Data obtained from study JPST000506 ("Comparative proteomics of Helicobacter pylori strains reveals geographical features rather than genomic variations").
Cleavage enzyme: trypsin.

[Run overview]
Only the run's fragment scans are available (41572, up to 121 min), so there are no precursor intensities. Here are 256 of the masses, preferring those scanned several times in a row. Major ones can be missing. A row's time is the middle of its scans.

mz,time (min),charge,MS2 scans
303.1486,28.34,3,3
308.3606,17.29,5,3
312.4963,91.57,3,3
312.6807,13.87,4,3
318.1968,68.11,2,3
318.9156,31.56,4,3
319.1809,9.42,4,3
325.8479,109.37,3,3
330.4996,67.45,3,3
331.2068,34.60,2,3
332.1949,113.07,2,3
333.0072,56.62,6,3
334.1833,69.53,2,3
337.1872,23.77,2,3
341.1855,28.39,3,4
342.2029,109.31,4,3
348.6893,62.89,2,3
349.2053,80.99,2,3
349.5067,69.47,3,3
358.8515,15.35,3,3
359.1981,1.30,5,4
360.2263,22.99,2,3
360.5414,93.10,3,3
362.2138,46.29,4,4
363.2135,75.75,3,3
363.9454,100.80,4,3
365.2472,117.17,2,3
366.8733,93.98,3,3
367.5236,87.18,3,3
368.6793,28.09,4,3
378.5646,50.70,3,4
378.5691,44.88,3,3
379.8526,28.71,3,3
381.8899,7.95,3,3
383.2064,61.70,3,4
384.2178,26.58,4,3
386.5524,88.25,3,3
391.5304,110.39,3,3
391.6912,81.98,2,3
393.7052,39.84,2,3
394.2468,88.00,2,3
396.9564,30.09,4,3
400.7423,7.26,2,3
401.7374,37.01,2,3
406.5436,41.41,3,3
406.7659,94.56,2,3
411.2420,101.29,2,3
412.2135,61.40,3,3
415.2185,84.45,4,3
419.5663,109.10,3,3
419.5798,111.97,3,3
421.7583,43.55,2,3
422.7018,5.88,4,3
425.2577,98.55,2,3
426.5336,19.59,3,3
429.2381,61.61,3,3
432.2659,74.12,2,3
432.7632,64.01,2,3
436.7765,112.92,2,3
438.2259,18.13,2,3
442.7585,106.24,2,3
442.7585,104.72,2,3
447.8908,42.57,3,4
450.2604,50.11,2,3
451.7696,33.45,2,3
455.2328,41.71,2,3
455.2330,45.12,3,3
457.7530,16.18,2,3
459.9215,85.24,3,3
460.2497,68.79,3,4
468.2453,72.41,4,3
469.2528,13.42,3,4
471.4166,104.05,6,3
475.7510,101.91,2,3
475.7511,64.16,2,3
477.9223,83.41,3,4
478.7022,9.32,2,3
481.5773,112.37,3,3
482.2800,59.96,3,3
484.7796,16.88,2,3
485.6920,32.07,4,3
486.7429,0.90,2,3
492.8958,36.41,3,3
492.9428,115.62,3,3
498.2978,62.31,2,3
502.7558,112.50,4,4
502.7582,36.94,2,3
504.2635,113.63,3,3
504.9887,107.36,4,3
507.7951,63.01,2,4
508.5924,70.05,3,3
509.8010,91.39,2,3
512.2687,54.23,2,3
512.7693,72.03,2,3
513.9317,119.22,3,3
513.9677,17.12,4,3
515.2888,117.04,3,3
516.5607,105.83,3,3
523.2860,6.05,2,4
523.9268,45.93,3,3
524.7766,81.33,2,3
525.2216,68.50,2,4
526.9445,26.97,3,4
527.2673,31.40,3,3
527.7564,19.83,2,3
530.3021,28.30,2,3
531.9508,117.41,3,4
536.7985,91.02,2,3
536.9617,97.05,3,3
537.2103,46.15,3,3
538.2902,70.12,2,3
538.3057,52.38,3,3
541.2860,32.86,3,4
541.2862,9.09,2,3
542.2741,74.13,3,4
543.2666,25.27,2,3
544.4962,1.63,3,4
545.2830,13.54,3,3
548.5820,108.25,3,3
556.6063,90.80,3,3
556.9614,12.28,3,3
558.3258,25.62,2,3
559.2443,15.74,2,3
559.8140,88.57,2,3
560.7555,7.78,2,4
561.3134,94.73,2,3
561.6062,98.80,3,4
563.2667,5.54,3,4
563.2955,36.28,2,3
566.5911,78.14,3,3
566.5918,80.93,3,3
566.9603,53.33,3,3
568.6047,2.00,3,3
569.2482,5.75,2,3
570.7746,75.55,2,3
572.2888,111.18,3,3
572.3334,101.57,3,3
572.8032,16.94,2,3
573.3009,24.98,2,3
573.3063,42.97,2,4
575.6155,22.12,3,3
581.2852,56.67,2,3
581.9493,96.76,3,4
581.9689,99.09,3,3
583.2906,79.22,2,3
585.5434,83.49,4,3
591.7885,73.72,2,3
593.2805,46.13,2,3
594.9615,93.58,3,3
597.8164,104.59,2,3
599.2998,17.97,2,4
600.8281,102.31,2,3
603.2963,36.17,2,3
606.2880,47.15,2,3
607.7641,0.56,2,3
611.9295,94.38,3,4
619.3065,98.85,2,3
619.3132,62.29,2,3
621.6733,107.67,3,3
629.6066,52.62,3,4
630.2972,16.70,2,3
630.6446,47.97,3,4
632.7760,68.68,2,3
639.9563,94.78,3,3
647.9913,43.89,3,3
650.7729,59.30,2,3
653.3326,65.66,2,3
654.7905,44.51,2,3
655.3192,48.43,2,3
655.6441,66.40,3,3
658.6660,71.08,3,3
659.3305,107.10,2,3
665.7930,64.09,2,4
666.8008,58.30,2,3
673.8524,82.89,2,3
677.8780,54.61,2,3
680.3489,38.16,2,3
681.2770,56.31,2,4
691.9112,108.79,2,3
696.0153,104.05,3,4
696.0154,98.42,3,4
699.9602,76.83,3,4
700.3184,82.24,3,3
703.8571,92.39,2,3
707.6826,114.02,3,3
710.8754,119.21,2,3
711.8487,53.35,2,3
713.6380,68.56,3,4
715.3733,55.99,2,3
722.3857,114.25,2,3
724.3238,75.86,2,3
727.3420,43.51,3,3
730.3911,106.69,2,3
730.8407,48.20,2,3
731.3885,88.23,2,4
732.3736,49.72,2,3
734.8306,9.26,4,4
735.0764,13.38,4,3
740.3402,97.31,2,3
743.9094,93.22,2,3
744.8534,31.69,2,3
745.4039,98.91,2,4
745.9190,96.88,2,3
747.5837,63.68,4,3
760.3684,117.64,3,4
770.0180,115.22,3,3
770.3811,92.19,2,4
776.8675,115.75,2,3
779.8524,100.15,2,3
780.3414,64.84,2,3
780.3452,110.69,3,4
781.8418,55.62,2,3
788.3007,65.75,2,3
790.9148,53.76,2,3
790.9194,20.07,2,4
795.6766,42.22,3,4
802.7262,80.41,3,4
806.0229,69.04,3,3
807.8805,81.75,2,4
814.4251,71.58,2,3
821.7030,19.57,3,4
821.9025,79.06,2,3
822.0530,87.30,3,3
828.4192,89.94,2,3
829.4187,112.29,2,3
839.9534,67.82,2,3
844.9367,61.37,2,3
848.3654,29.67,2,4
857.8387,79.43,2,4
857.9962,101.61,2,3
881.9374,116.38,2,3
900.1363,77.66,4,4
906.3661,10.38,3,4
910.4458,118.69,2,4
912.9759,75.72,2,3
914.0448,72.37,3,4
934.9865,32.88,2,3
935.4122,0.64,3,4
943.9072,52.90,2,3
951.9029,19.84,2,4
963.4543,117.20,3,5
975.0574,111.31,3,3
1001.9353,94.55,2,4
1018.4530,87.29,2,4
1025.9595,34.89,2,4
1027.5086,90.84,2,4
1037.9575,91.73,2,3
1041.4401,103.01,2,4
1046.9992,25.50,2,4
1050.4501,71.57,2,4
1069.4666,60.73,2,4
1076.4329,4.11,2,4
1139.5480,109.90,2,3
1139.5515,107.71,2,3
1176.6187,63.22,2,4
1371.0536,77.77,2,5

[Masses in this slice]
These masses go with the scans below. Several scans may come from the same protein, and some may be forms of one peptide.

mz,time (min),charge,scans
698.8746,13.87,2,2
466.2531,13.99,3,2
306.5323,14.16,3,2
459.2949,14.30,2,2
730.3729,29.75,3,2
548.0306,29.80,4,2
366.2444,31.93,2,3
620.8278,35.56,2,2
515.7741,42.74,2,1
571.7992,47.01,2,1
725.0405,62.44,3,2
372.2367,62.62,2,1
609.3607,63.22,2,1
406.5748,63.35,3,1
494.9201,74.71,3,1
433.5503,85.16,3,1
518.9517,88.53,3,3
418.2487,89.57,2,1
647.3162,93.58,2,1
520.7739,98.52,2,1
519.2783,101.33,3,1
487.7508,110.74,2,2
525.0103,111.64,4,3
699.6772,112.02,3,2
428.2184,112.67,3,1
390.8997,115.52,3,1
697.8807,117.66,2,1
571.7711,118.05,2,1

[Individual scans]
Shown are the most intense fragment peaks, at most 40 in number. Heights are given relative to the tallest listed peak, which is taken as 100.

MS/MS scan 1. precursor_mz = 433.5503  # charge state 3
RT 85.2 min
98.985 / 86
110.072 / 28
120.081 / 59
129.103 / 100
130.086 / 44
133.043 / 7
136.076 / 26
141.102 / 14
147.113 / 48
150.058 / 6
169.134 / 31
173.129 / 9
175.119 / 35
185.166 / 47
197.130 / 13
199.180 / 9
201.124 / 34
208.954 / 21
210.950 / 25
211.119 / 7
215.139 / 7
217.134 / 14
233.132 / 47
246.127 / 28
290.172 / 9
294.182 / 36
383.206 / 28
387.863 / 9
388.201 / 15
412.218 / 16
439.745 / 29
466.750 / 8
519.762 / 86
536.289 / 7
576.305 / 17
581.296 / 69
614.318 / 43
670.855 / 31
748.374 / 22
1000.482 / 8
Fragment assignments: {"175.119": "y1", "290.172": "y4^2+", "383.206": "y6^2+", "439.745": "y7^2+", "519.762": "y8^2+", "576.305": "y9^2+", "748.374": "y6-NH3", "197.130": "b2-CH4SO", "233.132": "a2", "412.218": "precursor-CH4SO^3+", "120.081": "imm. F", "133.043": "imm. C(cam)"}
Sequence: M[+15.9949]IC[+57.0215]LGETFRR
Posterior probability: 0.99
Lower-ranked matches: none found
Source protein: Phenylalanine--tRNA ligase alpha subunit (pheS, P56146)

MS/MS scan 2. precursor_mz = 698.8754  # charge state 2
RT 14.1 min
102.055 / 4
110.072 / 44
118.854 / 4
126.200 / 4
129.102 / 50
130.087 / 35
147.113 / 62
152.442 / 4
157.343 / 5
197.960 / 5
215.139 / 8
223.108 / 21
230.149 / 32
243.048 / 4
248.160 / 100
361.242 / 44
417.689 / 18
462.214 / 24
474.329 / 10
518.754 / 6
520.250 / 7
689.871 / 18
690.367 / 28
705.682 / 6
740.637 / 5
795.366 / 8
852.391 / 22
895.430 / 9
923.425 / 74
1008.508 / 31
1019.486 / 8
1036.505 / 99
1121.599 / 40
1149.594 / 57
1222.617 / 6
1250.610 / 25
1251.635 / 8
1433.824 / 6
Fragment assignments: {"147.113": "y1", "248.160": "y2", "361.242": "y3", "474.329": "y4", "520.250": "b4", "795.366": "b7", "852.391": "b8", "923.425": "b9", "462.214": "b9^2+", "1036.505": "b10", "518.754": "b10^2+", "1149.594": "b11", "129.102": "y1-H2O", "130.087": "y1-NH3", "230.149": "y2-H2O", "1222.617": "y12-H2O", "417.689": "b8-H2O^2+", "1019.486": "b10-NH3", "895.430": "a9", "1008.508": "a10", "1121.599": "a11", "689.871": "precursor-H2O^2+", "690.367": "precursor-NH3^2+", "215.139": "int(LT)", "102.055": "imm. E"}
Sequence: RYAETSSGALLTK
Posterior probability: 0.99
Lower-ranked matches: none found
Source protein: Na(+)/H(+) antiporter NhaA (nhaA, A0A7G1HLE0)

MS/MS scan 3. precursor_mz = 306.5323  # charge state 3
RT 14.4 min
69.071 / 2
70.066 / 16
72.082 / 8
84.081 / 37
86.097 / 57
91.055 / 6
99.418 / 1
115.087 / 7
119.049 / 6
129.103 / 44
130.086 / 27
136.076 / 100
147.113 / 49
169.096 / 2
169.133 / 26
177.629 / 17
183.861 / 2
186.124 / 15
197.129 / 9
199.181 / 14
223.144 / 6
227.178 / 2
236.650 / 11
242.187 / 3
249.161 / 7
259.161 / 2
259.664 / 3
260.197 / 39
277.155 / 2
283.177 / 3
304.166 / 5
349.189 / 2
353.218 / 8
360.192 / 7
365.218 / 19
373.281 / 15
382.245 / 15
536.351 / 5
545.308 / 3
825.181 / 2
Fragment assignments: {"147.113": "y1", "260.197": "y2", "373.281": "y3", "536.351": "y4", "186.124": "b2", "283.177": "b3", "382.245": "b4", "545.308": "b5", "129.103": "y1-H2O", "130.086": "y1-NH3", "242.187": "y2-H2O", "169.096": "b2-NH3", "365.218": "b4-NH3", "169.133": "int(PV-CO)", "197.129": "int(PV)", "199.181": "int(IL-CO)", "227.178": "int(IL)", "249.161": "int(YI-CO)", "277.155": "int(YI)", "360.192": "int(PVY)", "70.066": "imm. P", "72.082": "imm. V", "84.081": "imm. K-NH3", "86.097": "imm. L/I", "136.076": "imm. Y"}
Sequence: GKPVYILK
Posterior probability: 0.99
Lower-ranked matches: none found
Source protein: Ubiquinol cytochrome C oxidoreductase (AA973_06480, A0A1A9HCZ4)

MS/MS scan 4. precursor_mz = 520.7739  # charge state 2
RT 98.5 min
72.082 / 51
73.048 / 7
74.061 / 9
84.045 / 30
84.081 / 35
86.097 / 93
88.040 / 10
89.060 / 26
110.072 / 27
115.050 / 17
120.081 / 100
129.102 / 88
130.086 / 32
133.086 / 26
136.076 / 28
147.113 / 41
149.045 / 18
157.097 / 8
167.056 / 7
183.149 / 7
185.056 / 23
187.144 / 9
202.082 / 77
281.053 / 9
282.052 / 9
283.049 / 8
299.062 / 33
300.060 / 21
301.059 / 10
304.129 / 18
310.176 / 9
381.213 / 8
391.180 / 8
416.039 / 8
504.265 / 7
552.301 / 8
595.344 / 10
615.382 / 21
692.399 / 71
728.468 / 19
Fragment assignments: {"147.113": "y1", "310.176": "y2", "381.213": "y3", "595.344": "y5", "692.399": "y6", "202.082": "b2", "129.102": "y1-H2O", "130.086": "y1-NH3", "185.056": "b2-NH3", "74.061": "imm. T", "84.081": "imm. K-NH3", "86.097": "imm. L/I", "120.081": "imm. F", "136.076": "imm. Y"}
Sequence: SNFPLTAYK
Posterior probability: 0.99
Lower-ranked matches: none found
Source protein: LlaJI family restriction endonuclease (F7218_00215, A0A7K1NYQ3)

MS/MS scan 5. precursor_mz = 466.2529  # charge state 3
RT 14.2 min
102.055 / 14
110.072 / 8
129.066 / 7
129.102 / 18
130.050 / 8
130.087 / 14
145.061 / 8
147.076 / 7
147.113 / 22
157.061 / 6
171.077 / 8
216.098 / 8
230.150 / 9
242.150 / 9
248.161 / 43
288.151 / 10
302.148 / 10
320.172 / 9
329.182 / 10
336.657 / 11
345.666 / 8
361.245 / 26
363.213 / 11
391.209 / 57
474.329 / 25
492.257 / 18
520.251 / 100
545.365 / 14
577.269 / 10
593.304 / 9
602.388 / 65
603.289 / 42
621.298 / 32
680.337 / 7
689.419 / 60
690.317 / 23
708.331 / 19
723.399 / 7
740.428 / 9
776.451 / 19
Same neutral mass as scan 2, at another charge and at about the same time. Shared peaks include scan 2's b4, y1, y2, y3 and y4.
Fragment assignments: {"147.113": "y1", "248.161": "y2", "361.245": "y3", "474.329": "y4", "545.365": "y5", "602.388": "y6", "689.419": "y7", "776.451": "y8", "320.172": "b2", "391.209": "b3", "520.251": "b4", "621.298": "b5", "708.331": "b6", "129.102": "y1-H2O", "130.087": "y1-NH3", "230.150": "y2-H2O", "603.289": "b5-H2O", "302.148": "b5-H2O^2+", "690.317": "b6-H2O", "345.666": "b6-H2O^2+", "363.213": "a3", "492.257": "a4", "593.304": "a5", "680.337": "a6", "129.066": "int(GA)", "145.061": "int(SG)", "216.098": "int(SGA)", "242.150": "int(GAL)", "329.182": "int(SGAL)", "102.055": "imm. E"}
Sequence: RYAETSSGALLTK
Posterior probability: 0.99
Lower-ranked matches: none found
Source protein: Na(+)/H(+) antiporter NhaA (nhaA, A0A7G1HLE0)

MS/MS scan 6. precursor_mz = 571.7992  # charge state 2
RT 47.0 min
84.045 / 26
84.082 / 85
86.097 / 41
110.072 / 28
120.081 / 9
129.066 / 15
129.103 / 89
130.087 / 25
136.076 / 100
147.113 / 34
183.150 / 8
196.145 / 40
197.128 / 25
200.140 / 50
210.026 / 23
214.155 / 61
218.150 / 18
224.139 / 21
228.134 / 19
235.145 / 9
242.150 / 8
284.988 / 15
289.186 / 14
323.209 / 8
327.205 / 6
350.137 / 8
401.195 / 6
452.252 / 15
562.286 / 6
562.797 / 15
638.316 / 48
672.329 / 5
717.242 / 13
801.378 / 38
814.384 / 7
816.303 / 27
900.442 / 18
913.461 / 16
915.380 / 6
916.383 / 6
Fragment assignments: {"147.113": "y1", "218.150": "y2", "289.186": "y3", "452.252": "y4", "638.316": "y6", "801.378": "y7", "401.195": "y7^2+", "900.442": "y8", "242.150": "b2", "129.103": "y1-H2O", "130.087": "y1-NH3", "200.140": "y2-H2O", "224.139": "b2-H2O", "323.209": "b3-H2O", "672.329": "b6-H2O", "214.155": "a2", "562.286": "precursor-H2O^2+", "350.137": "int(YGE)", "84.045": "imm. E-H2O", "84.082": "imm. K-NH3", "86.097": "imm. L/I", "136.076": "imm. Y"}
Sequence: QIVYGEYAAK picked at isotope +1
Posterior probability: 0.99
Lower-ranked matches: none found
Source protein: LlaJI family restriction endonuclease (F7218_00215, A0A7K1NYQ3)

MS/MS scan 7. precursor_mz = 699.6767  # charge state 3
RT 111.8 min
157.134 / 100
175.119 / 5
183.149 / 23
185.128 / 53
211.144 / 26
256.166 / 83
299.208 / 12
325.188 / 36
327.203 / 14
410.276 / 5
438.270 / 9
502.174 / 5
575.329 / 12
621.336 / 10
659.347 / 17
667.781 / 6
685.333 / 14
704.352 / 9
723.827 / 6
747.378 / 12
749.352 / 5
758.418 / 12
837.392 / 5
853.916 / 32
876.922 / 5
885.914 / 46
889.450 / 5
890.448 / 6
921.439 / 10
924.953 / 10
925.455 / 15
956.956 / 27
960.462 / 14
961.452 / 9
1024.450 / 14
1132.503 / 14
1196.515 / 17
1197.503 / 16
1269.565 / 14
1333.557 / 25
Fragment assignments: {"175.119": "y1", "685.333": "y5", "1024.450": "y8", "1196.515": "y10", "1333.557": "y11", "723.827": "y12^2+", "837.392": "y14^2+", "885.914": "y15^2+", "921.439": "y16^2+", "956.956": "y17^2+", "185.128": "b2", "256.166": "b3", "327.203": "b4", "621.336": "y5-CH4SO", "1132.503": "y10-CH4SO", "1269.565": "y11-CH4SO", "853.916": "y15-CH4SO^2+", "876.922": "y15-H2O^2+", "924.953": "y17-CH4SO^2+", "157.134": "a2", "299.208": "a4", "183.149": "int(PL-CO)", "211.144": "int(PL)", "325.188": "int(PLN)", "438.270": "int(PLNI)", "575.329": "int(PLNIH)", "925.455": "y17-CH4SO^2+ isotope"}
Sequence: ALAAPLNIHGDHSDM[+15.9949]YLSR
Posterior probability: 0.99
Lower-ranked matches: none found
Source protein: 2-oxoacid:ferredoxin oxidoreductase subunit alpha (HGK51_05280, A0ABD7CCW7)

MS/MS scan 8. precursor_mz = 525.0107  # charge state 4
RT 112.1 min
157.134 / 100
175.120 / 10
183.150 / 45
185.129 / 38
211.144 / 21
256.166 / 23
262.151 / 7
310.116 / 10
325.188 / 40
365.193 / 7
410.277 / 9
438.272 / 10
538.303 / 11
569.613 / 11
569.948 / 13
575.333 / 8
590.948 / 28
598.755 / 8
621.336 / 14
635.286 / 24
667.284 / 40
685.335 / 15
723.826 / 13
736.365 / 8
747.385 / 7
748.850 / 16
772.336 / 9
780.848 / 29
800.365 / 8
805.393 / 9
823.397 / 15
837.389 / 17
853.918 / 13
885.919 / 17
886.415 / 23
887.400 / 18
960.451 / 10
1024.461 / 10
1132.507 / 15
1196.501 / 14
Same neutral mass as scan 7, at another charge and at about the same time. Shared peaks include scan 7's b3, y1, y5, y8, y10, y12^2+, y14^2+ and y15^2+.
Fragment assignments: {"175.120": "y1", "262.151": "y2", "538.303": "y4", "685.335": "y5", "800.365": "y6", "887.400": "y7", "1024.461": "y8", "1196.501": "y10", "598.755": "y10^2+", "667.284": "y11^2+", "723.826": "y12^2+", "780.848": "y13^2+", "837.389": "y14^2+", "885.919": "y15^2+", "590.948": "y15^3+", "185.129": "b2", "256.166": "b3", "621.336": "y5-CH4SO", "736.365": "y6-CH4SO", "823.397": "y7-CH4SO", "960.451": "y8-CH4SO", "1132.507": "y10-CH4SO", "635.286": "y11-CH4SO^2+", "748.850": "y13-CH4SO^2+", "772.336": "y13-NH3^2+", "805.393": "y14-CH4SO^2+", "853.918": "y15-CH4SO^2+", "157.134": "a2", "183.150": "int(PL-CO)", "211.144": "int(PL)", "310.116": "int(HGD)", "325.188": "int(PLN)", "365.193": "int(NIH)", "438.272": "int(PLNI)", "575.333": "int(PLNIH)", "886.415": "y15^2+ isotope"}
Sequence: ALAAPLNIHGDHSDM[+15.9949]YLSR
Posterior probability: 0.99
Lower-ranked matches: none found
Source protein: 2-oxoacid:ferredoxin oxidoreductase subunit alpha (HGK51_05280, A0ABD7CCW7)

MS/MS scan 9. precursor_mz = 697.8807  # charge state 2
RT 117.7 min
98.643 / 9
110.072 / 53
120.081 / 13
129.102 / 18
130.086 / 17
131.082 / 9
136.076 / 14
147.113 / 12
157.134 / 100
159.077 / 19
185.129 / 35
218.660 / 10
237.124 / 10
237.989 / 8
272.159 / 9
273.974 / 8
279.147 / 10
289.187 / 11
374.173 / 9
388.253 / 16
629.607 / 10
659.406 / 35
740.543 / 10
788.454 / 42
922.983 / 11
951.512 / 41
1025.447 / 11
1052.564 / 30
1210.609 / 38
Fragment assignments: {"147.113": "y1", "289.187": "y3", "388.253": "y4", "659.406": "y7", "788.454": "y8", "951.512": "y9", "1052.564": "y10", "185.129": "b2", "129.102": "y1-H2O", "130.086": "y1-NH3", "272.159": "y3-NH3", "157.134": "a2", "131.082": "int(GT-CO)", "159.077": "int(GT)", "136.076": "imm. Y"}
Sequence: ALGTTYESAIVAAK
Posterior probability: 0.99
Lower-ranked matches: none found
Source protein: 2-oxoacid:ferredoxin oxidoreductase subunit alpha (HGK51_05280, A0ABD7CCW7)

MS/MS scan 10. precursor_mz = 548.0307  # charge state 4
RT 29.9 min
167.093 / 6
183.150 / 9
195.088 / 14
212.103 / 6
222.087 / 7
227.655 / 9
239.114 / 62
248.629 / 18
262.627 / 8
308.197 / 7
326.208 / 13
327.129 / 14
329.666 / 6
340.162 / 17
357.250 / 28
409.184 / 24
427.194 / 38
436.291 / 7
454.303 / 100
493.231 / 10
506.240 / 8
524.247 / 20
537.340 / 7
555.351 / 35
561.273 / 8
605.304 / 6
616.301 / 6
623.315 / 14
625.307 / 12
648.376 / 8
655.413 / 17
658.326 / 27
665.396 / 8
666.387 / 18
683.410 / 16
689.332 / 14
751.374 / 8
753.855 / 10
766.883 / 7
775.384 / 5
Fragment assignments: {"357.250": "y3", "454.303": "y4", "227.655": "y4^2+", "555.351": "y5", "683.410": "y6", "239.114": "b2", "340.162": "b3", "427.194": "b4", "524.247": "b5", "262.627": "b5^2+", "623.315": "b6", "751.374": "b7", "625.307": "b11^2+", "689.332": "b12^2+", "753.855": "b13^2+", "436.291": "y4-H2O", "537.340": "y5-H2O", "665.396": "y6-H2O", "666.387": "y6-NH3", "775.384": "y13-NH3^2+", "409.184": "b4-H2O", "506.240": "b5-H2O", "605.304": "b6-H2O", "616.301": "b11-H2O^2+", "308.197": "int(PPI)"}
Sequence: THTSPVQIHTM[+15.9949]QEQTPPIK
Posterior probability: 0.99
Lower-ranked matches: none found
Source protein: Phenylalanine--tRNA ligase alpha subunit (pheS, P56146)

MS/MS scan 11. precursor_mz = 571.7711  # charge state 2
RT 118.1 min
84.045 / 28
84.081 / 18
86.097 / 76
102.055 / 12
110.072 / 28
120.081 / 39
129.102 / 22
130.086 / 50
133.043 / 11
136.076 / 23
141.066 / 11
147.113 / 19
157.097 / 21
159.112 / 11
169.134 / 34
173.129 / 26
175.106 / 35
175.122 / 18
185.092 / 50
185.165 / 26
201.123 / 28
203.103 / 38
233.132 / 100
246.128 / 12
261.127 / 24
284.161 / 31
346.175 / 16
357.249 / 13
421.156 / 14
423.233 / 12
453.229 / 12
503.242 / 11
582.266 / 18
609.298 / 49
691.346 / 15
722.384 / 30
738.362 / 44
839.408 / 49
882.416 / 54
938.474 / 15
Fragment assignments: {"175.122": "y1", "423.233": "y3", "609.298": "y5", "722.384": "y6", "882.416": "y7", "261.127": "b2", "421.156": "b3", "233.132": "a2", "84.045": "imm. E-H2O", "86.097": "imm. L/I", "102.055": "imm. E", "120.081": "imm. F", "133.043": "imm. C(cam)"}
Sequence: M[+15.9949]IC[+57.0215]LGETFR
Posterior probability: 0.99
Lower-ranked matches: none found
Source protein: Phenylalanine--tRNA ligase alpha subunit (pheS, P56146)

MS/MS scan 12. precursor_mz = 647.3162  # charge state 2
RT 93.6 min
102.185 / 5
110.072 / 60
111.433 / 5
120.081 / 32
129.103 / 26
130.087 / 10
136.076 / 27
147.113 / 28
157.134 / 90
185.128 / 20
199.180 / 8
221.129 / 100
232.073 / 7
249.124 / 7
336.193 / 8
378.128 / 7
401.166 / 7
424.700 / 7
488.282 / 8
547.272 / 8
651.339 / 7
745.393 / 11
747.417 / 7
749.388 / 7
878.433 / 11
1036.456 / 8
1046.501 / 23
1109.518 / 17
Fragment assignments: {"147.113": "y1", "488.282": "y4", "749.388": "y6", "878.433": "y7", "1109.518": "y9", "185.128": "b2", "129.103": "y1-H2O", "130.087": "y1-NH3", "157.134": "a2", "120.081": "imm. F"}
Sequence: AIAC[+57.0215]ENFLNNK
Posterior probability: 0.99
Lower-ranked matches: none found
Source protein: LlaJI family restriction endonuclease (F7218_00215, A0A7K1NYQ3)

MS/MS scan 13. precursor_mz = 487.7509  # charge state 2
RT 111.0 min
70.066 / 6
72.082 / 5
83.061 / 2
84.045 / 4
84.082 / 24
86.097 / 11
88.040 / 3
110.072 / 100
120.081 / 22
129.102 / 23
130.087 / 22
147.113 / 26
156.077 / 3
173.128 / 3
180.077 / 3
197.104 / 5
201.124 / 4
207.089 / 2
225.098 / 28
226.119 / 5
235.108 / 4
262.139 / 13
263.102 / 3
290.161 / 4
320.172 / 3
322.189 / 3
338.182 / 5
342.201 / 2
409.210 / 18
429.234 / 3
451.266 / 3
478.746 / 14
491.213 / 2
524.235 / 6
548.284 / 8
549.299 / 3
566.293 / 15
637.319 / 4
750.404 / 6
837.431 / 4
Fragment assignments: {"147.113": "y1", "262.139": "y2", "409.210": "y3", "524.235": "y4", "637.319": "y5", "750.404": "y6", "837.431": "y7", "225.098": "b2", "338.182": "b3", "451.266": "b4", "566.293": "b5", "129.102": "y1-H2O", "130.087": "y1-NH3", "207.089": "b2-H2O", "320.172": "b3-H2O", "548.284": "b5-H2O", "197.104": "a2", "478.746": "precursor-H2O^2+", "173.128": "int(SL-CO)", "201.124": "int(SL)", "235.108": "int(DF-CO)", "263.102": "int(DF)", "342.201": "int(LLD)", "429.234": "int(SLLD)", "491.213": "int(LDFD)", "84.082": "imm. K-NH3", "86.097": "imm. L/I", "88.040": "imm. D", "110.072": "imm. H", "120.081": "imm. F"}
Sequence: HSLLDFDK
Posterior probability: 0.99
Lower-ranked matches: none found
Source protein: 2-oxoacid:ferredoxin oxidoreductase subunit alpha (HGK51_05280, A0ABD7CCW7)

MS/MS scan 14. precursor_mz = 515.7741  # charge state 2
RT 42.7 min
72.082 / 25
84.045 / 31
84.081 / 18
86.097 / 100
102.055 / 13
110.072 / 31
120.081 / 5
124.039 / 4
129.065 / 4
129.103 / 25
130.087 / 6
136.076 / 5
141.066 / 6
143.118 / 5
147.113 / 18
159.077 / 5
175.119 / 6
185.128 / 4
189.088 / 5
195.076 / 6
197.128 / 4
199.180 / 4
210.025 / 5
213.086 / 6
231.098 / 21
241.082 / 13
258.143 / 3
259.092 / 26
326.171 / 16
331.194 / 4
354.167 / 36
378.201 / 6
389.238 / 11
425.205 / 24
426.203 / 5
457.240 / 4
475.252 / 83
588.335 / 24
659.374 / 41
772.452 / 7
Fragment assignments: {"147.113": "y1", "378.201": "y4", "475.252": "y5", "588.335": "y6", "659.374": "y7", "772.452": "y8", "259.092": "b2", "129.103": "y1-H2O", "130.087": "y1-NH3", "457.240": "y5-H2O", "241.082": "b2-H2O", "354.167": "b3-H2O", "425.205": "b4-H2O", "102.055": "a1", "231.098": "a2", "185.128": "int(IA)", "84.045": "imm. E-H2O", "84.081": "imm. K-NH3", "86.097": "imm. L/I"}
Sequence: EEIALPSGSK
Posterior probability: 0.99
Lower-ranked matches: none found
Source protein: Putative biopolymer transport protein ExbD-like 1 (HP_1129, O25754) (or a close relative)

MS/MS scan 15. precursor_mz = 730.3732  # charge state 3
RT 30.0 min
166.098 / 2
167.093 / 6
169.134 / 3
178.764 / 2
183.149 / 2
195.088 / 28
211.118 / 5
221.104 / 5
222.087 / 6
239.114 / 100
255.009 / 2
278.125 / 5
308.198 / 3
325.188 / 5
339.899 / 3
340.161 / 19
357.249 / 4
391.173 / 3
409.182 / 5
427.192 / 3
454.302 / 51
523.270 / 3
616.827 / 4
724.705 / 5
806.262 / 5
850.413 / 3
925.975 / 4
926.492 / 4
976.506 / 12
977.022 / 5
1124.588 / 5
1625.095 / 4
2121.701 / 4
Same neutral mass as scan 10, in a different charge state and at about the same time. Recurring here: scan 10's b2, b3, b4, y3 and y4.
Fragment assignments: {"357.249": "y3", "454.302": "y4", "239.114": "b2", "340.161": "b3", "427.192": "b4", "1124.588": "y10-CH4SO", "221.104": "b2-H2O", "409.182": "b4-H2O", "211.118": "a2", "308.198": "int(PPI)", "325.188": "int(PVQ)"}
Sequence: THTSPVQIHTM[+15.9949]QEQTPPIK
Posterior probability: 0.90
Lower-ranked matches: none found
Source protein: Phenylalanine--tRNA ligase alpha subunit (pheS, P56146)

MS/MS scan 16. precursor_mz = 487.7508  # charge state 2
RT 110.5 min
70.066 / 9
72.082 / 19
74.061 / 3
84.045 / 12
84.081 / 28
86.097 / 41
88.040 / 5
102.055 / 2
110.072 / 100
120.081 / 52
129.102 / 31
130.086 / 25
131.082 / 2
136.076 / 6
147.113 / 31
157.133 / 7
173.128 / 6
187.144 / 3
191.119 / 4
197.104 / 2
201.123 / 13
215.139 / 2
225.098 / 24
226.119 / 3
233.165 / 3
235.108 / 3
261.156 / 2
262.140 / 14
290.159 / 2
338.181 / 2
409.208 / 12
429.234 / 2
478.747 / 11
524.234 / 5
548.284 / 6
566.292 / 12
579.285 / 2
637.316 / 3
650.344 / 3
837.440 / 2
Same precursor as scan 13. Recurring here: that scan's b3, b5, y1, y2, y3, y4, y5 and y7.
Fragment assignments: {"147.113": "y1", "262.140": "y2", "409.208": "y3", "524.234": "y4", "637.316": "y5", "837.440": "y7", "225.098": "b2", "338.181": "b3", "566.292": "b5", "129.102": "y1-H2O", "130.086": "y1-NH3", "548.284": "b5-H2O", "197.104": "a2", "478.747": "precursor-H2O^2+", "173.128": "int(SL-CO)", "201.123": "int(SL)", "429.234": "int(SLLD)", "84.081": "imm. K-NH3", "86.097": "imm. L/I", "88.040": "imm. D", "110.072": "imm. H", "120.081": "imm. F"}
Sequence: HSLLDFDK
Posterior probability: 0.99
Lower-ranked matches: none found
Source protein: 2-oxoacid:ferredoxin oxidoreductase subunit alpha (HGK51_05280, A0ABD7CCW7)

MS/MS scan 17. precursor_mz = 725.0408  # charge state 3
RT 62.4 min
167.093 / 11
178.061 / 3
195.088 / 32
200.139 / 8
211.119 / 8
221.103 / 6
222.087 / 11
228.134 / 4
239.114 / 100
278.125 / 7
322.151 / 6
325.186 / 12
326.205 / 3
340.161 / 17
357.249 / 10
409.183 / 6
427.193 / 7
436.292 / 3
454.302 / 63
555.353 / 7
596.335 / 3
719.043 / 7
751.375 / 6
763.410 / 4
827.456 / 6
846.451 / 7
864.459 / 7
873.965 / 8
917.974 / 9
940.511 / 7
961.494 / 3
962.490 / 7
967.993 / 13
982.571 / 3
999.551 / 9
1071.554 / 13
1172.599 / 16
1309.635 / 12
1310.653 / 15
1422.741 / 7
Relative to scan 10, the neutral mass is about 15.99 Da lighter. Recurring here: that scan's b2, b3, b4, b7, y3, y4 and y5.
Fragment assignments: {"357.249": "y3", "454.302": "y4", "555.353": "y5", "940.511": "y8", "1071.554": "y9", "1172.599": "y10", "1422.741": "y12", "873.965": "y15^2+", "967.993": "y17^2+", "239.114": "b2", "340.161": "b3", "427.193": "b4", "751.375": "b7", "864.459": "b8", "436.292": "y4-H2O", "221.103": "b2-H2O", "322.151": "b3-H2O", "409.183": "b4-H2O", "846.451": "b8-H2O", "211.119": "a2", "719.043": "precursor-H2O^3+", "200.139": "int(VQ-CO)", "228.134": "int(VQ)", "325.186": "int(PVQ)"}
Sequence: THTSPVQIHTMQEQTPPIK
Posterior probability: 0.99
Lower-ranked matches: none found
Source protein: Phenylalanine--tRNA ligase alpha subunit (pheS, P56146)

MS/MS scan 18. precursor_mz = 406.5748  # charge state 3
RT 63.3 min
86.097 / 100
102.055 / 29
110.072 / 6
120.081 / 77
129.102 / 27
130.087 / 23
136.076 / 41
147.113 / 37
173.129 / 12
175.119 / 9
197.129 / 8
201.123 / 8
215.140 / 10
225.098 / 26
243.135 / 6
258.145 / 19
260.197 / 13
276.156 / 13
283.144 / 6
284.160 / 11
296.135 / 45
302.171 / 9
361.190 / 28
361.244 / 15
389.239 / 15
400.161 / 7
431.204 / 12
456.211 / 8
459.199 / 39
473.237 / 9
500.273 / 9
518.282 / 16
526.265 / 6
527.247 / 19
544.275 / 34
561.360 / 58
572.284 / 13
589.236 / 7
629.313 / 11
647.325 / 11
Fragment assignments: {"147.113": "y1", "260.197": "y2", "361.244": "y3", "561.360": "y5", "473.237": "b4", "544.275": "b5", "129.102": "y1-H2O", "130.087": "y1-NH3", "456.211": "b4-NH3", "526.265": "b5-H2O", "527.247": "b5-NH3", "284.160": "int(SLT-H2O)", "302.171": "int(SLT)", "86.097": "imm. L/I", "102.055": "imm. E"}
Sequence: KTENALSLTLK
Posterior probability: 0.99
Lower-ranked matches: none found
Source protein: Na(+)/H(+) antiporter NhaA (nhaA, A0A7G1HLE0)
Likely also present: SHAYLEELEK (3+, m/z 406.87): b2 225.098, y2 276.156, b3 296.135, y3 389.239, b4 459.199, y4 518.282, b5 572.284, y5 647.325

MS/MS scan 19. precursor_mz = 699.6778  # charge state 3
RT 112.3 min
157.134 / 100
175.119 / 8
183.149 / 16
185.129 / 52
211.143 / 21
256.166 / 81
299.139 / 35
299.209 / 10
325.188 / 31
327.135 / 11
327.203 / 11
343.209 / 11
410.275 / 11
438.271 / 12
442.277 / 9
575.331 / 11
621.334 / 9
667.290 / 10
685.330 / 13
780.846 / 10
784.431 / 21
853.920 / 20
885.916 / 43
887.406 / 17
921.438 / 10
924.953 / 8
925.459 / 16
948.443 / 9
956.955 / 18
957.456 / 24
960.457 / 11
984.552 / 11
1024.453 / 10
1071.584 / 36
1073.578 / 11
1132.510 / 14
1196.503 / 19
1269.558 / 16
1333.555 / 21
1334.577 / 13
The same neutral mass as scan 8, in a different charge state and at about the same time. The peaks in common include that scan's b3, y1, y5, y8, y10, y11^2+, y13^2+ and y15^2+.
Fragment assignments: {"175.119": "y1", "685.330": "y5", "1024.453": "y8", "1196.503": "y10", "1333.555": "y11", "667.290": "y11^2+", "780.846": "y13^2+", "885.916": "y15^2+", "921.438": "y16^2+", "956.955": "y17^2+", "185.129": "b2", "256.166": "b3", "327.203": "b4", "1073.578": "b11", "621.334": "y5-CH4SO", "960.457": "y8-CH4SO", "1132.510": "y10-CH4SO", "1269.558": "y11-CH4SO", "853.920": "y15-CH4SO^2+", "924.953": "y17-CH4SO^2+", "948.443": "y17-NH3^2+", "157.134": "a2", "299.209": "a4", "183.149": "int(PL-CO)", "211.143": "int(PL)", "325.188": "int(PLN)", "438.271": "int(PLNI)", "575.331": "int(PLNIH)", "925.459": "y17-CH4SO^2+ isotope", "957.456": "y17^2+ isotope"}
Sequence: ALAAPLNIHGDHSDM[+15.9949]YLSR
Posterior probability: 0.99
Lower-ranked matches: none found
Source protein: 2-oxoacid:ferredoxin oxidoreductase subunit alpha (HGK51_05280, A0ABD7CCW7)

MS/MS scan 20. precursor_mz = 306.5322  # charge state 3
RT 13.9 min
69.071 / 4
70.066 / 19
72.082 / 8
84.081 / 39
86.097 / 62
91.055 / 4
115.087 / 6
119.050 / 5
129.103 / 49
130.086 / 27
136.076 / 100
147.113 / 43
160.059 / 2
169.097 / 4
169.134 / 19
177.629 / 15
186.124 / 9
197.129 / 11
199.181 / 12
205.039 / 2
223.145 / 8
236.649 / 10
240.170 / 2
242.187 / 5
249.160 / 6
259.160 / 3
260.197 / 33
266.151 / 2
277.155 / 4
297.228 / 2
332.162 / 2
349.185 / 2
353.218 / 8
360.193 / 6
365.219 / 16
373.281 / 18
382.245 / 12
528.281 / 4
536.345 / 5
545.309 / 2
Same precursor as scan 3. The peaks in common include that scan's b2, b4, b5, y1, y2, y3 and y4.
Fragment assignments: {"147.113": "y1", "260.197": "y2", "373.281": "y3", "536.345": "y4", "186.124": "b2", "382.245": "b4", "545.309": "b5", "129.103": "y1-H2O", "130.086": "y1-NH3", "242.187": "y2-H2O", "169.097": "b2-NH3", "266.151": "b3-NH3", "365.219": "b4-NH3", "528.281": "b5-NH3", "169.134": "int(PV-CO)", "197.129": "int(PV)", "249.160": "int(YI-CO)", "277.155": "int(YI)", "360.193": "int(PVY)", "70.066": "imm. P", "72.082": "imm. V", "84.081": "imm. K-NH3", "86.097": "imm. L/I", "136.076": "imm. Y"}
Sequence: GKPVYILK
Posterior probability: 0.99
Lower-ranked matches: none found
Source protein: Ubiquinol cytochrome C oxidoreductase (AA973_06480, A0A1A9HCZ4)

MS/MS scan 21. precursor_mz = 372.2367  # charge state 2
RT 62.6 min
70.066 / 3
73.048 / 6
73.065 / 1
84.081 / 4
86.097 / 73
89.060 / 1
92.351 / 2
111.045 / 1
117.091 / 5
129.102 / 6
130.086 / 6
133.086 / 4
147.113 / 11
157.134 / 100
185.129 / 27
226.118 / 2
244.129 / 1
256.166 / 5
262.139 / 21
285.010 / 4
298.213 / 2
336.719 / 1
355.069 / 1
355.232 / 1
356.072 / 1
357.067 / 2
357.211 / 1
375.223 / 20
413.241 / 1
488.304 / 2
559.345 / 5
Fragment assignments: {"147.113": "y1", "262.139": "y2", "375.223": "y3", "488.304": "y4", "559.345": "y5", "336.719": "y6^2+", "185.129": "b2", "256.166": "b3", "129.102": "y1-H2O", "130.086": "y1-NH3", "244.129": "y2-H2O", "357.211": "y3-H2O", "157.134": "a2", "298.213": "int(LAI)", "413.241": "int(AILD)", "84.081": "imm. K-NH3", "86.097": "imm. L/I"}
Sequence: ALAILDK
Posterior probability: 0.99
Lower-ranked matches: none found
Source protein: 2-oxoacid:ferredoxin oxidoreductase subunit alpha (HGK51_05280, A0ABD7CCW7)

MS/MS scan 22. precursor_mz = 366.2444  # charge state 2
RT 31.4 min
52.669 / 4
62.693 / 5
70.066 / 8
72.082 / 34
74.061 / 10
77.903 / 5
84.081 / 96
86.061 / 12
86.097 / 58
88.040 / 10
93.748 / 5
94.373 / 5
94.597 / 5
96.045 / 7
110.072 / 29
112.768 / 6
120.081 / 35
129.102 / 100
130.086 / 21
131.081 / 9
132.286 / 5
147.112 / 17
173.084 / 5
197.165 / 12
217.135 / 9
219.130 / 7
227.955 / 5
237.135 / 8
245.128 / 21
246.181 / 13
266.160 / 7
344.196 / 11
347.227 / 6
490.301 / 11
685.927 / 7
Fragment assignments: no ion series assigned
Sequence: none found

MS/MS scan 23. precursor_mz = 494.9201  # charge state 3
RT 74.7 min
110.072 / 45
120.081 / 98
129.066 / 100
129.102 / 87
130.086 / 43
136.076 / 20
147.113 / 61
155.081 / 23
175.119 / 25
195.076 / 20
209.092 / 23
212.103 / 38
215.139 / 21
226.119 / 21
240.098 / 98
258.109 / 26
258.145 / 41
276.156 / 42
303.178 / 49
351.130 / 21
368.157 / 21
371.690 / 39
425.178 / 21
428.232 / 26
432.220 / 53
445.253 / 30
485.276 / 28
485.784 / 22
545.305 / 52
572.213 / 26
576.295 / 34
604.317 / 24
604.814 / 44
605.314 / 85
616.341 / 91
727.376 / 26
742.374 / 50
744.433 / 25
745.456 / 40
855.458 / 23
Fragment assignments: {"147.113": "y1", "276.156": "y2", "605.314": "y5", "742.374": "y6", "371.690": "y6^2+", "855.458": "y7", "428.232": "y7^2+", "258.109": "b2", "129.102": "y1-H2O", "130.086": "y1-NH3", "258.145": "y2-H2O", "604.317": "y10-H2O^2+", "604.814": "y10-NH3^2+", "240.098": "b2-H2O", "368.157": "b3-H2O", "110.072": "imm. H"}
Sequence: EQQEILHSIEEK
Posterior probability: 0.99
Lower-ranked matches: none found
Source protein: Na(+)/H(+) antiporter NhaA (nhaA, A0A7G1HLE0)

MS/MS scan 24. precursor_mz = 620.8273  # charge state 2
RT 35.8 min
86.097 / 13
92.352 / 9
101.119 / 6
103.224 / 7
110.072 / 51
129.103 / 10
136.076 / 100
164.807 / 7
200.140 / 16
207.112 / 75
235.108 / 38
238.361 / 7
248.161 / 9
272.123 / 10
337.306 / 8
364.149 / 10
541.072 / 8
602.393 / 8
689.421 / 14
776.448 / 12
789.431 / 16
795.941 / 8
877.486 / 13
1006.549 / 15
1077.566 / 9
Against scan 5, the neutral mass is about 156.10 Da lighter. Shared peaks include scan 5's y2, y6, y7 and y8. Shifted by that mass: scan 5's b3 to 235.108 (b2 here), b4 to 364.149 (b3 here).
Fragment assignments: {"248.161": "y2", "602.393": "y6", "689.421": "y7", "776.448": "y8", "877.486": "y9", "1006.549": "y10", "1077.566": "y11", "235.108": "b2", "364.149": "b3", "129.103": "y1-H2O", "207.112": "a2", "86.097": "imm. L/I", "136.076": "imm. Y"}
Sequence: YAETSSGALLTK
Posterior probability: 0.99
Lower-ranked matches: none found
Source protein: Na(+)/H(+) antiporter NhaA (nhaA, A0A7G1HLE0)

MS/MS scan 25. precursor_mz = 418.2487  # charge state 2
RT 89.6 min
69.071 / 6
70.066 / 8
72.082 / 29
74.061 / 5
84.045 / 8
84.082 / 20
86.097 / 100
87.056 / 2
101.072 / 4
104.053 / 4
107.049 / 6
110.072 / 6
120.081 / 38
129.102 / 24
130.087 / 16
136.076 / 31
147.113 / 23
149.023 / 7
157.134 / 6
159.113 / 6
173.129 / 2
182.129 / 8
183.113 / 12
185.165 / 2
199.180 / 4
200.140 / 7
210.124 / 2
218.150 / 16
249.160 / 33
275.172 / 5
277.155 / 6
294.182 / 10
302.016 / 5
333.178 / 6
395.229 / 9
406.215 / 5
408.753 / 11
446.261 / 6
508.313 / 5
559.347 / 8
Fragment assignments: {"147.113": "y1", "218.150": "y2", "333.178": "y3", "446.261": "y4", "559.347": "y5", "277.155": "b2", "129.102": "y1-H2O", "130.087": "y1-NH3", "200.140": "y2-H2O", "249.160": "a2", "84.082": "imm. K-NH3", "86.097": "imm. L/I", "136.076": "imm. Y"}
Sequence: IYILDAK
Posterior probability: 0.90
Lower-ranked matches: none found
Source protein: LlaJI family restriction endonuclease (F7218_00215, A0A7K1NYQ3)

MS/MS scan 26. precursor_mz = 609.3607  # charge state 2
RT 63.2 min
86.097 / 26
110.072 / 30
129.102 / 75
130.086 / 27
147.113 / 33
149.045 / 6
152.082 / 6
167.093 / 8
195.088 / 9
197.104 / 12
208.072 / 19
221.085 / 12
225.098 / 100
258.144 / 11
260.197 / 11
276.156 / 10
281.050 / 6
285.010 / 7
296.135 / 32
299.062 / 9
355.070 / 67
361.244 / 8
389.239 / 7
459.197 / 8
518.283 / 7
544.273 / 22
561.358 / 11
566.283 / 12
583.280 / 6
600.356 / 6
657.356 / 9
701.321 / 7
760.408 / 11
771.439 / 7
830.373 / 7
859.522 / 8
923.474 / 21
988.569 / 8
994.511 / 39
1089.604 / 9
Same neutral mass as scan 18, in a different charge state and at about the same time. Shared peaks include that scan's b5, y1, y2, y3 and y5.
Fragment assignments: {"147.113": "y1", "260.197": "y2", "361.244": "y3", "561.358": "y5", "859.522": "y8", "988.569": "y9", "1089.604": "y10", "544.273": "b5", "657.356": "b6", "129.102": "y1-H2O", "130.086": "y1-NH3", "600.356": "precursor-H2O^2+", "86.097": "imm. L/I"}
Sequence: KTENALSLTLK
Posterior probability: 0.99
Lower-ranked matches: none found
Source protein: Na(+)/H(+) antiporter NhaA (nhaA, A0A7G1HLE0)
Likely also present: SHAYLEELEK (2+, m/z 609.80): b2 225.098, y2 276.156, b3 296.135, y3 389.239, b4 459.197, y4 518.283, b6 701.321, y6 760.408, y7 923.474, y8 994.511

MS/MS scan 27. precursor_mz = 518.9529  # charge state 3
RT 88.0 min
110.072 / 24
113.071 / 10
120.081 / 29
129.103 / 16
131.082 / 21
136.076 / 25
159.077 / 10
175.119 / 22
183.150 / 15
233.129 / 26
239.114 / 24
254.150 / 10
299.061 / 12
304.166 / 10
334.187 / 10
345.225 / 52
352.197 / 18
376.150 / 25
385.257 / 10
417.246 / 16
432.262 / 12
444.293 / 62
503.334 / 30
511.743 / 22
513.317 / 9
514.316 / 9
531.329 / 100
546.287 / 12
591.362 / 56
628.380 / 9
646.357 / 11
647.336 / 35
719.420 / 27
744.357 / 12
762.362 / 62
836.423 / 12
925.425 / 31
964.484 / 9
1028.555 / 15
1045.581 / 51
Fragment assignments: {"175.119": "y1", "345.225": "y3", "444.293": "y4", "591.362": "y5", "719.420": "y6", "1045.581": "y9", "159.077": "b2", "304.166": "b6^2+", "836.423": "b8", "964.484": "b9", "1028.555": "y9-NH3", "254.150": "b3-H2O", "131.082": "a2", "239.114": "int(TH)", "334.187": "int(LTH-H2O)", "352.197": "int(LTH)", "110.072": "imm. H", "120.081": "imm. F"}
Sequence: GTLTHPTQQFVGLR
Posterior probability: 0.99
Lower-ranked matches: none found
Source protein: 2-oxoacid:ferredoxin oxidoreductase subunit alpha (HGK51_05280, A0ABD7CCW7)
Likely also present: KVFGVPYDTENGVK (3+, m/z 518.27): y4 417.246, b4 432.262, b5 531.329, y5 546.287, b6 628.380, y6 647.336, y7 762.362, y8 925.425

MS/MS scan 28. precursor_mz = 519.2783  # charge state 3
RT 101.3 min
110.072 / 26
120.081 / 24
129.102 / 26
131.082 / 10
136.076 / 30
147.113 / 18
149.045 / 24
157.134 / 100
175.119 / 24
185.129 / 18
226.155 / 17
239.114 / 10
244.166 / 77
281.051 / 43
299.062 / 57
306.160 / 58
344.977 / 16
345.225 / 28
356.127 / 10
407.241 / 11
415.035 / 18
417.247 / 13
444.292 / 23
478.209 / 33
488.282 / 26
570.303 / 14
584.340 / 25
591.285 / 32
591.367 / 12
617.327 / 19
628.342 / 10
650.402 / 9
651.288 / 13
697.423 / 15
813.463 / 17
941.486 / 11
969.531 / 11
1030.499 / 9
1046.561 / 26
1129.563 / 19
Fragment assignments: {"175.119": "y1", "345.225": "y3", "444.292": "y4", "591.367": "y5", "1046.561": "y9", "131.082": "a2", "244.166": "a3", "417.247": "int(FVGL)", "110.072": "imm. H", "120.081": "imm. F"}
Sequence: GTLTHPTQ[+0.9840]QFVGLR
Posterior probability: 0.40
Lower-ranked matches: GTLTHPTQQ[+0.9840]FVGLR (confidence 0.30)
The doubt is over which residue is modified.
Source protein: 2-oxoacid:ferredoxin oxidoreductase subunit alpha (HGK51_05280, A0ABD7CCW7), if the peptide is right

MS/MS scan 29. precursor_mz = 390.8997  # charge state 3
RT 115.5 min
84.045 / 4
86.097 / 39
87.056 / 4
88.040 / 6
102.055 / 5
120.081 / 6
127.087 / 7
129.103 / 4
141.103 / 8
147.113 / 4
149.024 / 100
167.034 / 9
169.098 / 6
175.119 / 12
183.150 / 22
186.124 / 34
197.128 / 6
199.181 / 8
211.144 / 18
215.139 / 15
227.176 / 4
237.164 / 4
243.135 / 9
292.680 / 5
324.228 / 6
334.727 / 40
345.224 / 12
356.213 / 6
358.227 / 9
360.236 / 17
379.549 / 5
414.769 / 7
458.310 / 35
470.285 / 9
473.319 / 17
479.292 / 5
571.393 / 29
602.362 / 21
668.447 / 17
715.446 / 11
Fragment assignments: {"175.119": "y1", "360.236": "y3", "473.319": "y4", "237.164": "y4^2+", "602.362": "y5", "715.446": "y6", "358.227": "y6^2+", "414.769": "y7^2+", "479.292": "y8^2+", "292.680": "y5-H2O^2+", "470.285": "y8-H2O^2+", "87.056": "a1", "186.124": "a2", "84.045": "imm. E-H2O", "86.097": "imm. L/I", "102.055": "imm. E"}
Sequence: NVELLELGKR
Posterior probability: 0.99
Lower-ranked matches: none found
Source protein: Na(+)/H(+) antiporter NhaA (nhaA, A0A7G1HLE0)
Likely also present: IPLIIGR (2+, m/z 391.27): b2 211.144, b3 324.228, y3 345.224, y4 458.310, y5 571.393, y6 668.447

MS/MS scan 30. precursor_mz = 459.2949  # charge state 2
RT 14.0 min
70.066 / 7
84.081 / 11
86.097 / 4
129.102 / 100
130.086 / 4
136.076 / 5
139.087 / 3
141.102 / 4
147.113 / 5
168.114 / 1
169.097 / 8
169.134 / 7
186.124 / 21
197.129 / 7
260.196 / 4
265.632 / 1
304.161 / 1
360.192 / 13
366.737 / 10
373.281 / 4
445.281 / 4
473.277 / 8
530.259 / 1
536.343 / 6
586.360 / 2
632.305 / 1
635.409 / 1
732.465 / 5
Same neutral mass as scan 3, at another charge and at about the same time. The peaks in common include scan 3's b2, y1, y2, y3 and y4.
Fragment assignments: {"147.113": "y1", "260.196": "y2", "373.281": "y3", "536.343": "y4", "635.409": "y5", "732.465": "y6", "366.737": "y6^2+", "186.124": "b2", "129.102": "y1-H2O", "130.086": "y1-NH3", "168.114": "b2-H2O", "169.097": "b2-NH3", "360.192": "int(PVY)", "473.277": "int(PVYI)", "586.360": "int(PVYIL)", "70.066": "imm. P", "84.081": "imm. K-NH3", "86.097": "imm. L/I", "136.076": "imm. Y"}
Sequence: GKPVYILK
Posterior probability: 0.99
Lower-ranked matches: none found
Source protein: Ubiquinol cytochrome C oxidoreductase (AA973_06480, A0A1A9HCZ4)

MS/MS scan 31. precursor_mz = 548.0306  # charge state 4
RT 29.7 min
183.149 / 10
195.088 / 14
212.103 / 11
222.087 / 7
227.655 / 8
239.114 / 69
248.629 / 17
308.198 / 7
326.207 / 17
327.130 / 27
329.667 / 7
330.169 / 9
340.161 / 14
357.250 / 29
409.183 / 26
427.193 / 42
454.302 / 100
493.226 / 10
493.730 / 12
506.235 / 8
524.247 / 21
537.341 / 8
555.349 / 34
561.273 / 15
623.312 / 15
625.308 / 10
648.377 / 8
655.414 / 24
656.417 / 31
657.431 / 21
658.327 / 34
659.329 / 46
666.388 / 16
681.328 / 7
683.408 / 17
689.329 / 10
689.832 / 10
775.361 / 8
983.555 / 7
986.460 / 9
The same precursor as scan 10 and at about the same time. Recurring here: scan 10's b6, b11^2+, b12^2+, y3, y4, y4^2+, y5 and y6.
Fragment assignments: {"357.250": "y3", "454.302": "y4", "227.655": "y4^2+", "555.349": "y5", "683.408": "y6", "239.114": "b2", "340.161": "b3", "427.193": "b4", "524.247": "b5", "623.312": "b6", "625.308": "b11^2+", "689.329": "b12^2+", "537.341": "y5-H2O", "666.388": "y6-NH3", "409.183": "b4-H2O", "506.235": "b5-H2O", "308.198": "int(PPI)", "689.832": "b12^2+ isotope"}
Sequence: THTSPVQIHTM[+15.9949]QEQTPPIK
Posterior probability: 0.99
Lower-ranked matches: none found
Source protein: Phenylalanine--tRNA ligase alpha subunit (pheS, P56146)

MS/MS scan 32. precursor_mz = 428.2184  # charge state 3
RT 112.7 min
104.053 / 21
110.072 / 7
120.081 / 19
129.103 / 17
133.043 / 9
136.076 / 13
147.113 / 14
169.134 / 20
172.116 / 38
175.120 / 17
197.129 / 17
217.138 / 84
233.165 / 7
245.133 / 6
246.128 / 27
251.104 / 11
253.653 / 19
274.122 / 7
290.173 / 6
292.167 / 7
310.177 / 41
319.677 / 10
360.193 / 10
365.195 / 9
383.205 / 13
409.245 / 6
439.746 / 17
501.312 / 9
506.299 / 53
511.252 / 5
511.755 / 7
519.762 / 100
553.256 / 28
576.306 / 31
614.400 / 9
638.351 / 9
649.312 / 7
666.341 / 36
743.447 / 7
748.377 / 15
Compared with scan 1, the neutral mass is about 16.00 Da lighter. Recurring here: scan 1's y1, y4^2+, y6^2+, y7^2+, y8^2+ and y9^2+.
Fragment assignments: {"175.120": "y1", "290.173": "y4^2+", "383.205": "y6^2+", "439.746": "y7^2+", "519.762": "y8^2+", "576.306": "y9^2+", "245.133": "b2", "748.377": "y6-NH3", "511.252": "y8-NH3^2+", "217.138": "a2", "246.128": "int(IC[+57.0215]-CO)", "274.122": "int(IC[+57.0215])", "104.053": "imm. M", "120.081": "imm. F", "133.043": "imm. C(cam)", "511.755": "y8-NH3^2+ isotope"}
Sequence: MIC[+57.0215]LGETFRR
Posterior probability: 0.99
Lower-ranked matches: none found
Source protein: Phenylalanine--tRNA ligase alpha subunit (pheS, P56146)
Likely also present: INHMGIIPVYK (3+, m/z 428.91): y1 147.113, y2 310.177, b3 365.195, y3 409.245, y4 506.299, b5 553.256, b6 666.341

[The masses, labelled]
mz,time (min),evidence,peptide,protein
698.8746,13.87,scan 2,RYAETSSGALLTK,nhaA
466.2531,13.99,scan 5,RYAETSSGALLTK,nhaA
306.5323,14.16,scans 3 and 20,GKPVYILK,Ubiquinol cytochrome C oxidoreductase (A0A1A9HCZ4)
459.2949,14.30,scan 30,GKPVYILK,Ubiquinol cytochrome C oxidoreductase (A0A1A9HCZ4)
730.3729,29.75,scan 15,THTSPVQIHTM[+15.9949]QEQTPPIK,pheS
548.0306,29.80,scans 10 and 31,THTSPVQIHTM[+15.9949]QEQTPPIK,pheS
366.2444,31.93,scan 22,unknown,-
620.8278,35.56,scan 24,YAETSSGALLTK,nhaA
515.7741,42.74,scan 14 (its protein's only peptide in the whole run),EEIALPSGSK,HP_1129 (or a close relative) (rests on one peptide)
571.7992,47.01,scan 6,QIVYGEYAAK picked at isotope +1,LlaJI family restriction endonuclease (A0A7K1NYQ3)
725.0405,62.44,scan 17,THTSPVQIHTMQEQTPPIK,pheS
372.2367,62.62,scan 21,ALAILDK,2-oxoacid:ferredoxin oxidoreductase subunit alpha (A0ABD7CCW7)
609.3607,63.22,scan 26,KTENALSLTLK,nhaA
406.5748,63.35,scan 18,KTENALSLTLK,nhaA
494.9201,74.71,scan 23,EQQEILHSIEEK,nhaA
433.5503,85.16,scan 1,M[+15.9949]IC[+57.0215]LGETFRR,pheS
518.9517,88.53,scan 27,GTLTHPTQQFVGLR,2-oxoacid:ferredoxin oxidoreductase subunit alpha (A0ABD7CCW7)
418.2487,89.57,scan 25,IYILDAK,LlaJI family restriction endonuclease (A0A7K1NYQ3)
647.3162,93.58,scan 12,AIAC[+57.0215]ENFLNNK,LlaJI family restriction endonuclease (A0A7K1NYQ3)
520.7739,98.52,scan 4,SNFPLTAYK,LlaJI family restriction endonuclease (A0A7K1NYQ3)
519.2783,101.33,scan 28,GTLTHPTQ[+0.9840]QFVGLR (only a guess),"2-oxoacid:ferredoxin oxidoreductase subunit alpha (A0ABD7CCW7), if the peptide is right"
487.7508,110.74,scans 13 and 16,HSLLDFDK,2-oxoacid:ferredoxin oxidoreductase subunit alpha (A0ABD7CCW7)
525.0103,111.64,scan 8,ALAAPLNIHGDHSDM[+15.9949]YLSR,2-oxoacid:ferredoxin oxidoreductase subunit alpha (A0ABD7CCW7)
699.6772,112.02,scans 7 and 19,ALAAPLNIHGDHSDM[+15.9949]YLSR,2-oxoacid:ferredoxin oxidoreductase subunit alpha (A0ABD7CCW7)
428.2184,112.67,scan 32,MIC[+57.0215]LGETFRR,pheS
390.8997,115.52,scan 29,NVELLELGKR,nhaA
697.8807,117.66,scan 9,ALGTTYESAIVAAK,2-oxoacid:ferredoxin oxidoreductase subunit alpha (A0ABD7CCW7)
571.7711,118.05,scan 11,M[+15.9949]IC[+57.0215]LGETFR,pheS

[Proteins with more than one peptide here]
- Scans 1, 10, 11, 15, 17, 31 and 32: 3 peptides of Phenylalanine--tRNA ligase alpha subunit (pheS, P56146). These scans cover residues 160-188 of its 328 residues.
- Scans 2, 5, 18, 23, 24, 26 and 29: 5 peptides of Na(+)/H(+) antiporter NhaA (nhaA, A0A7G1HLE0). These scans cover residues 16-26 and 266-299 of its 449 residues.
- Scans 4, 6, 12 and 25: 4 peptides of LlaJI family restriction endonuclease (F7218_00215, A0A7K1NYQ3). These scans cover residues 61-71, 77-85, 285-291 and 313-322 of its 404 residues.
- Scans 7, 8, 9, 13, 16, 19, 21 and 27: 5 peptides of 2-oxoacid:ferredoxin oxidoreductase subunit alpha (HGK51_05280, A0ABD7CCW7). These scans cover residues 116-134, 204-211, 274-287, 321-327 and 387-400 of its 407 residues. Scan 28 may belong here too.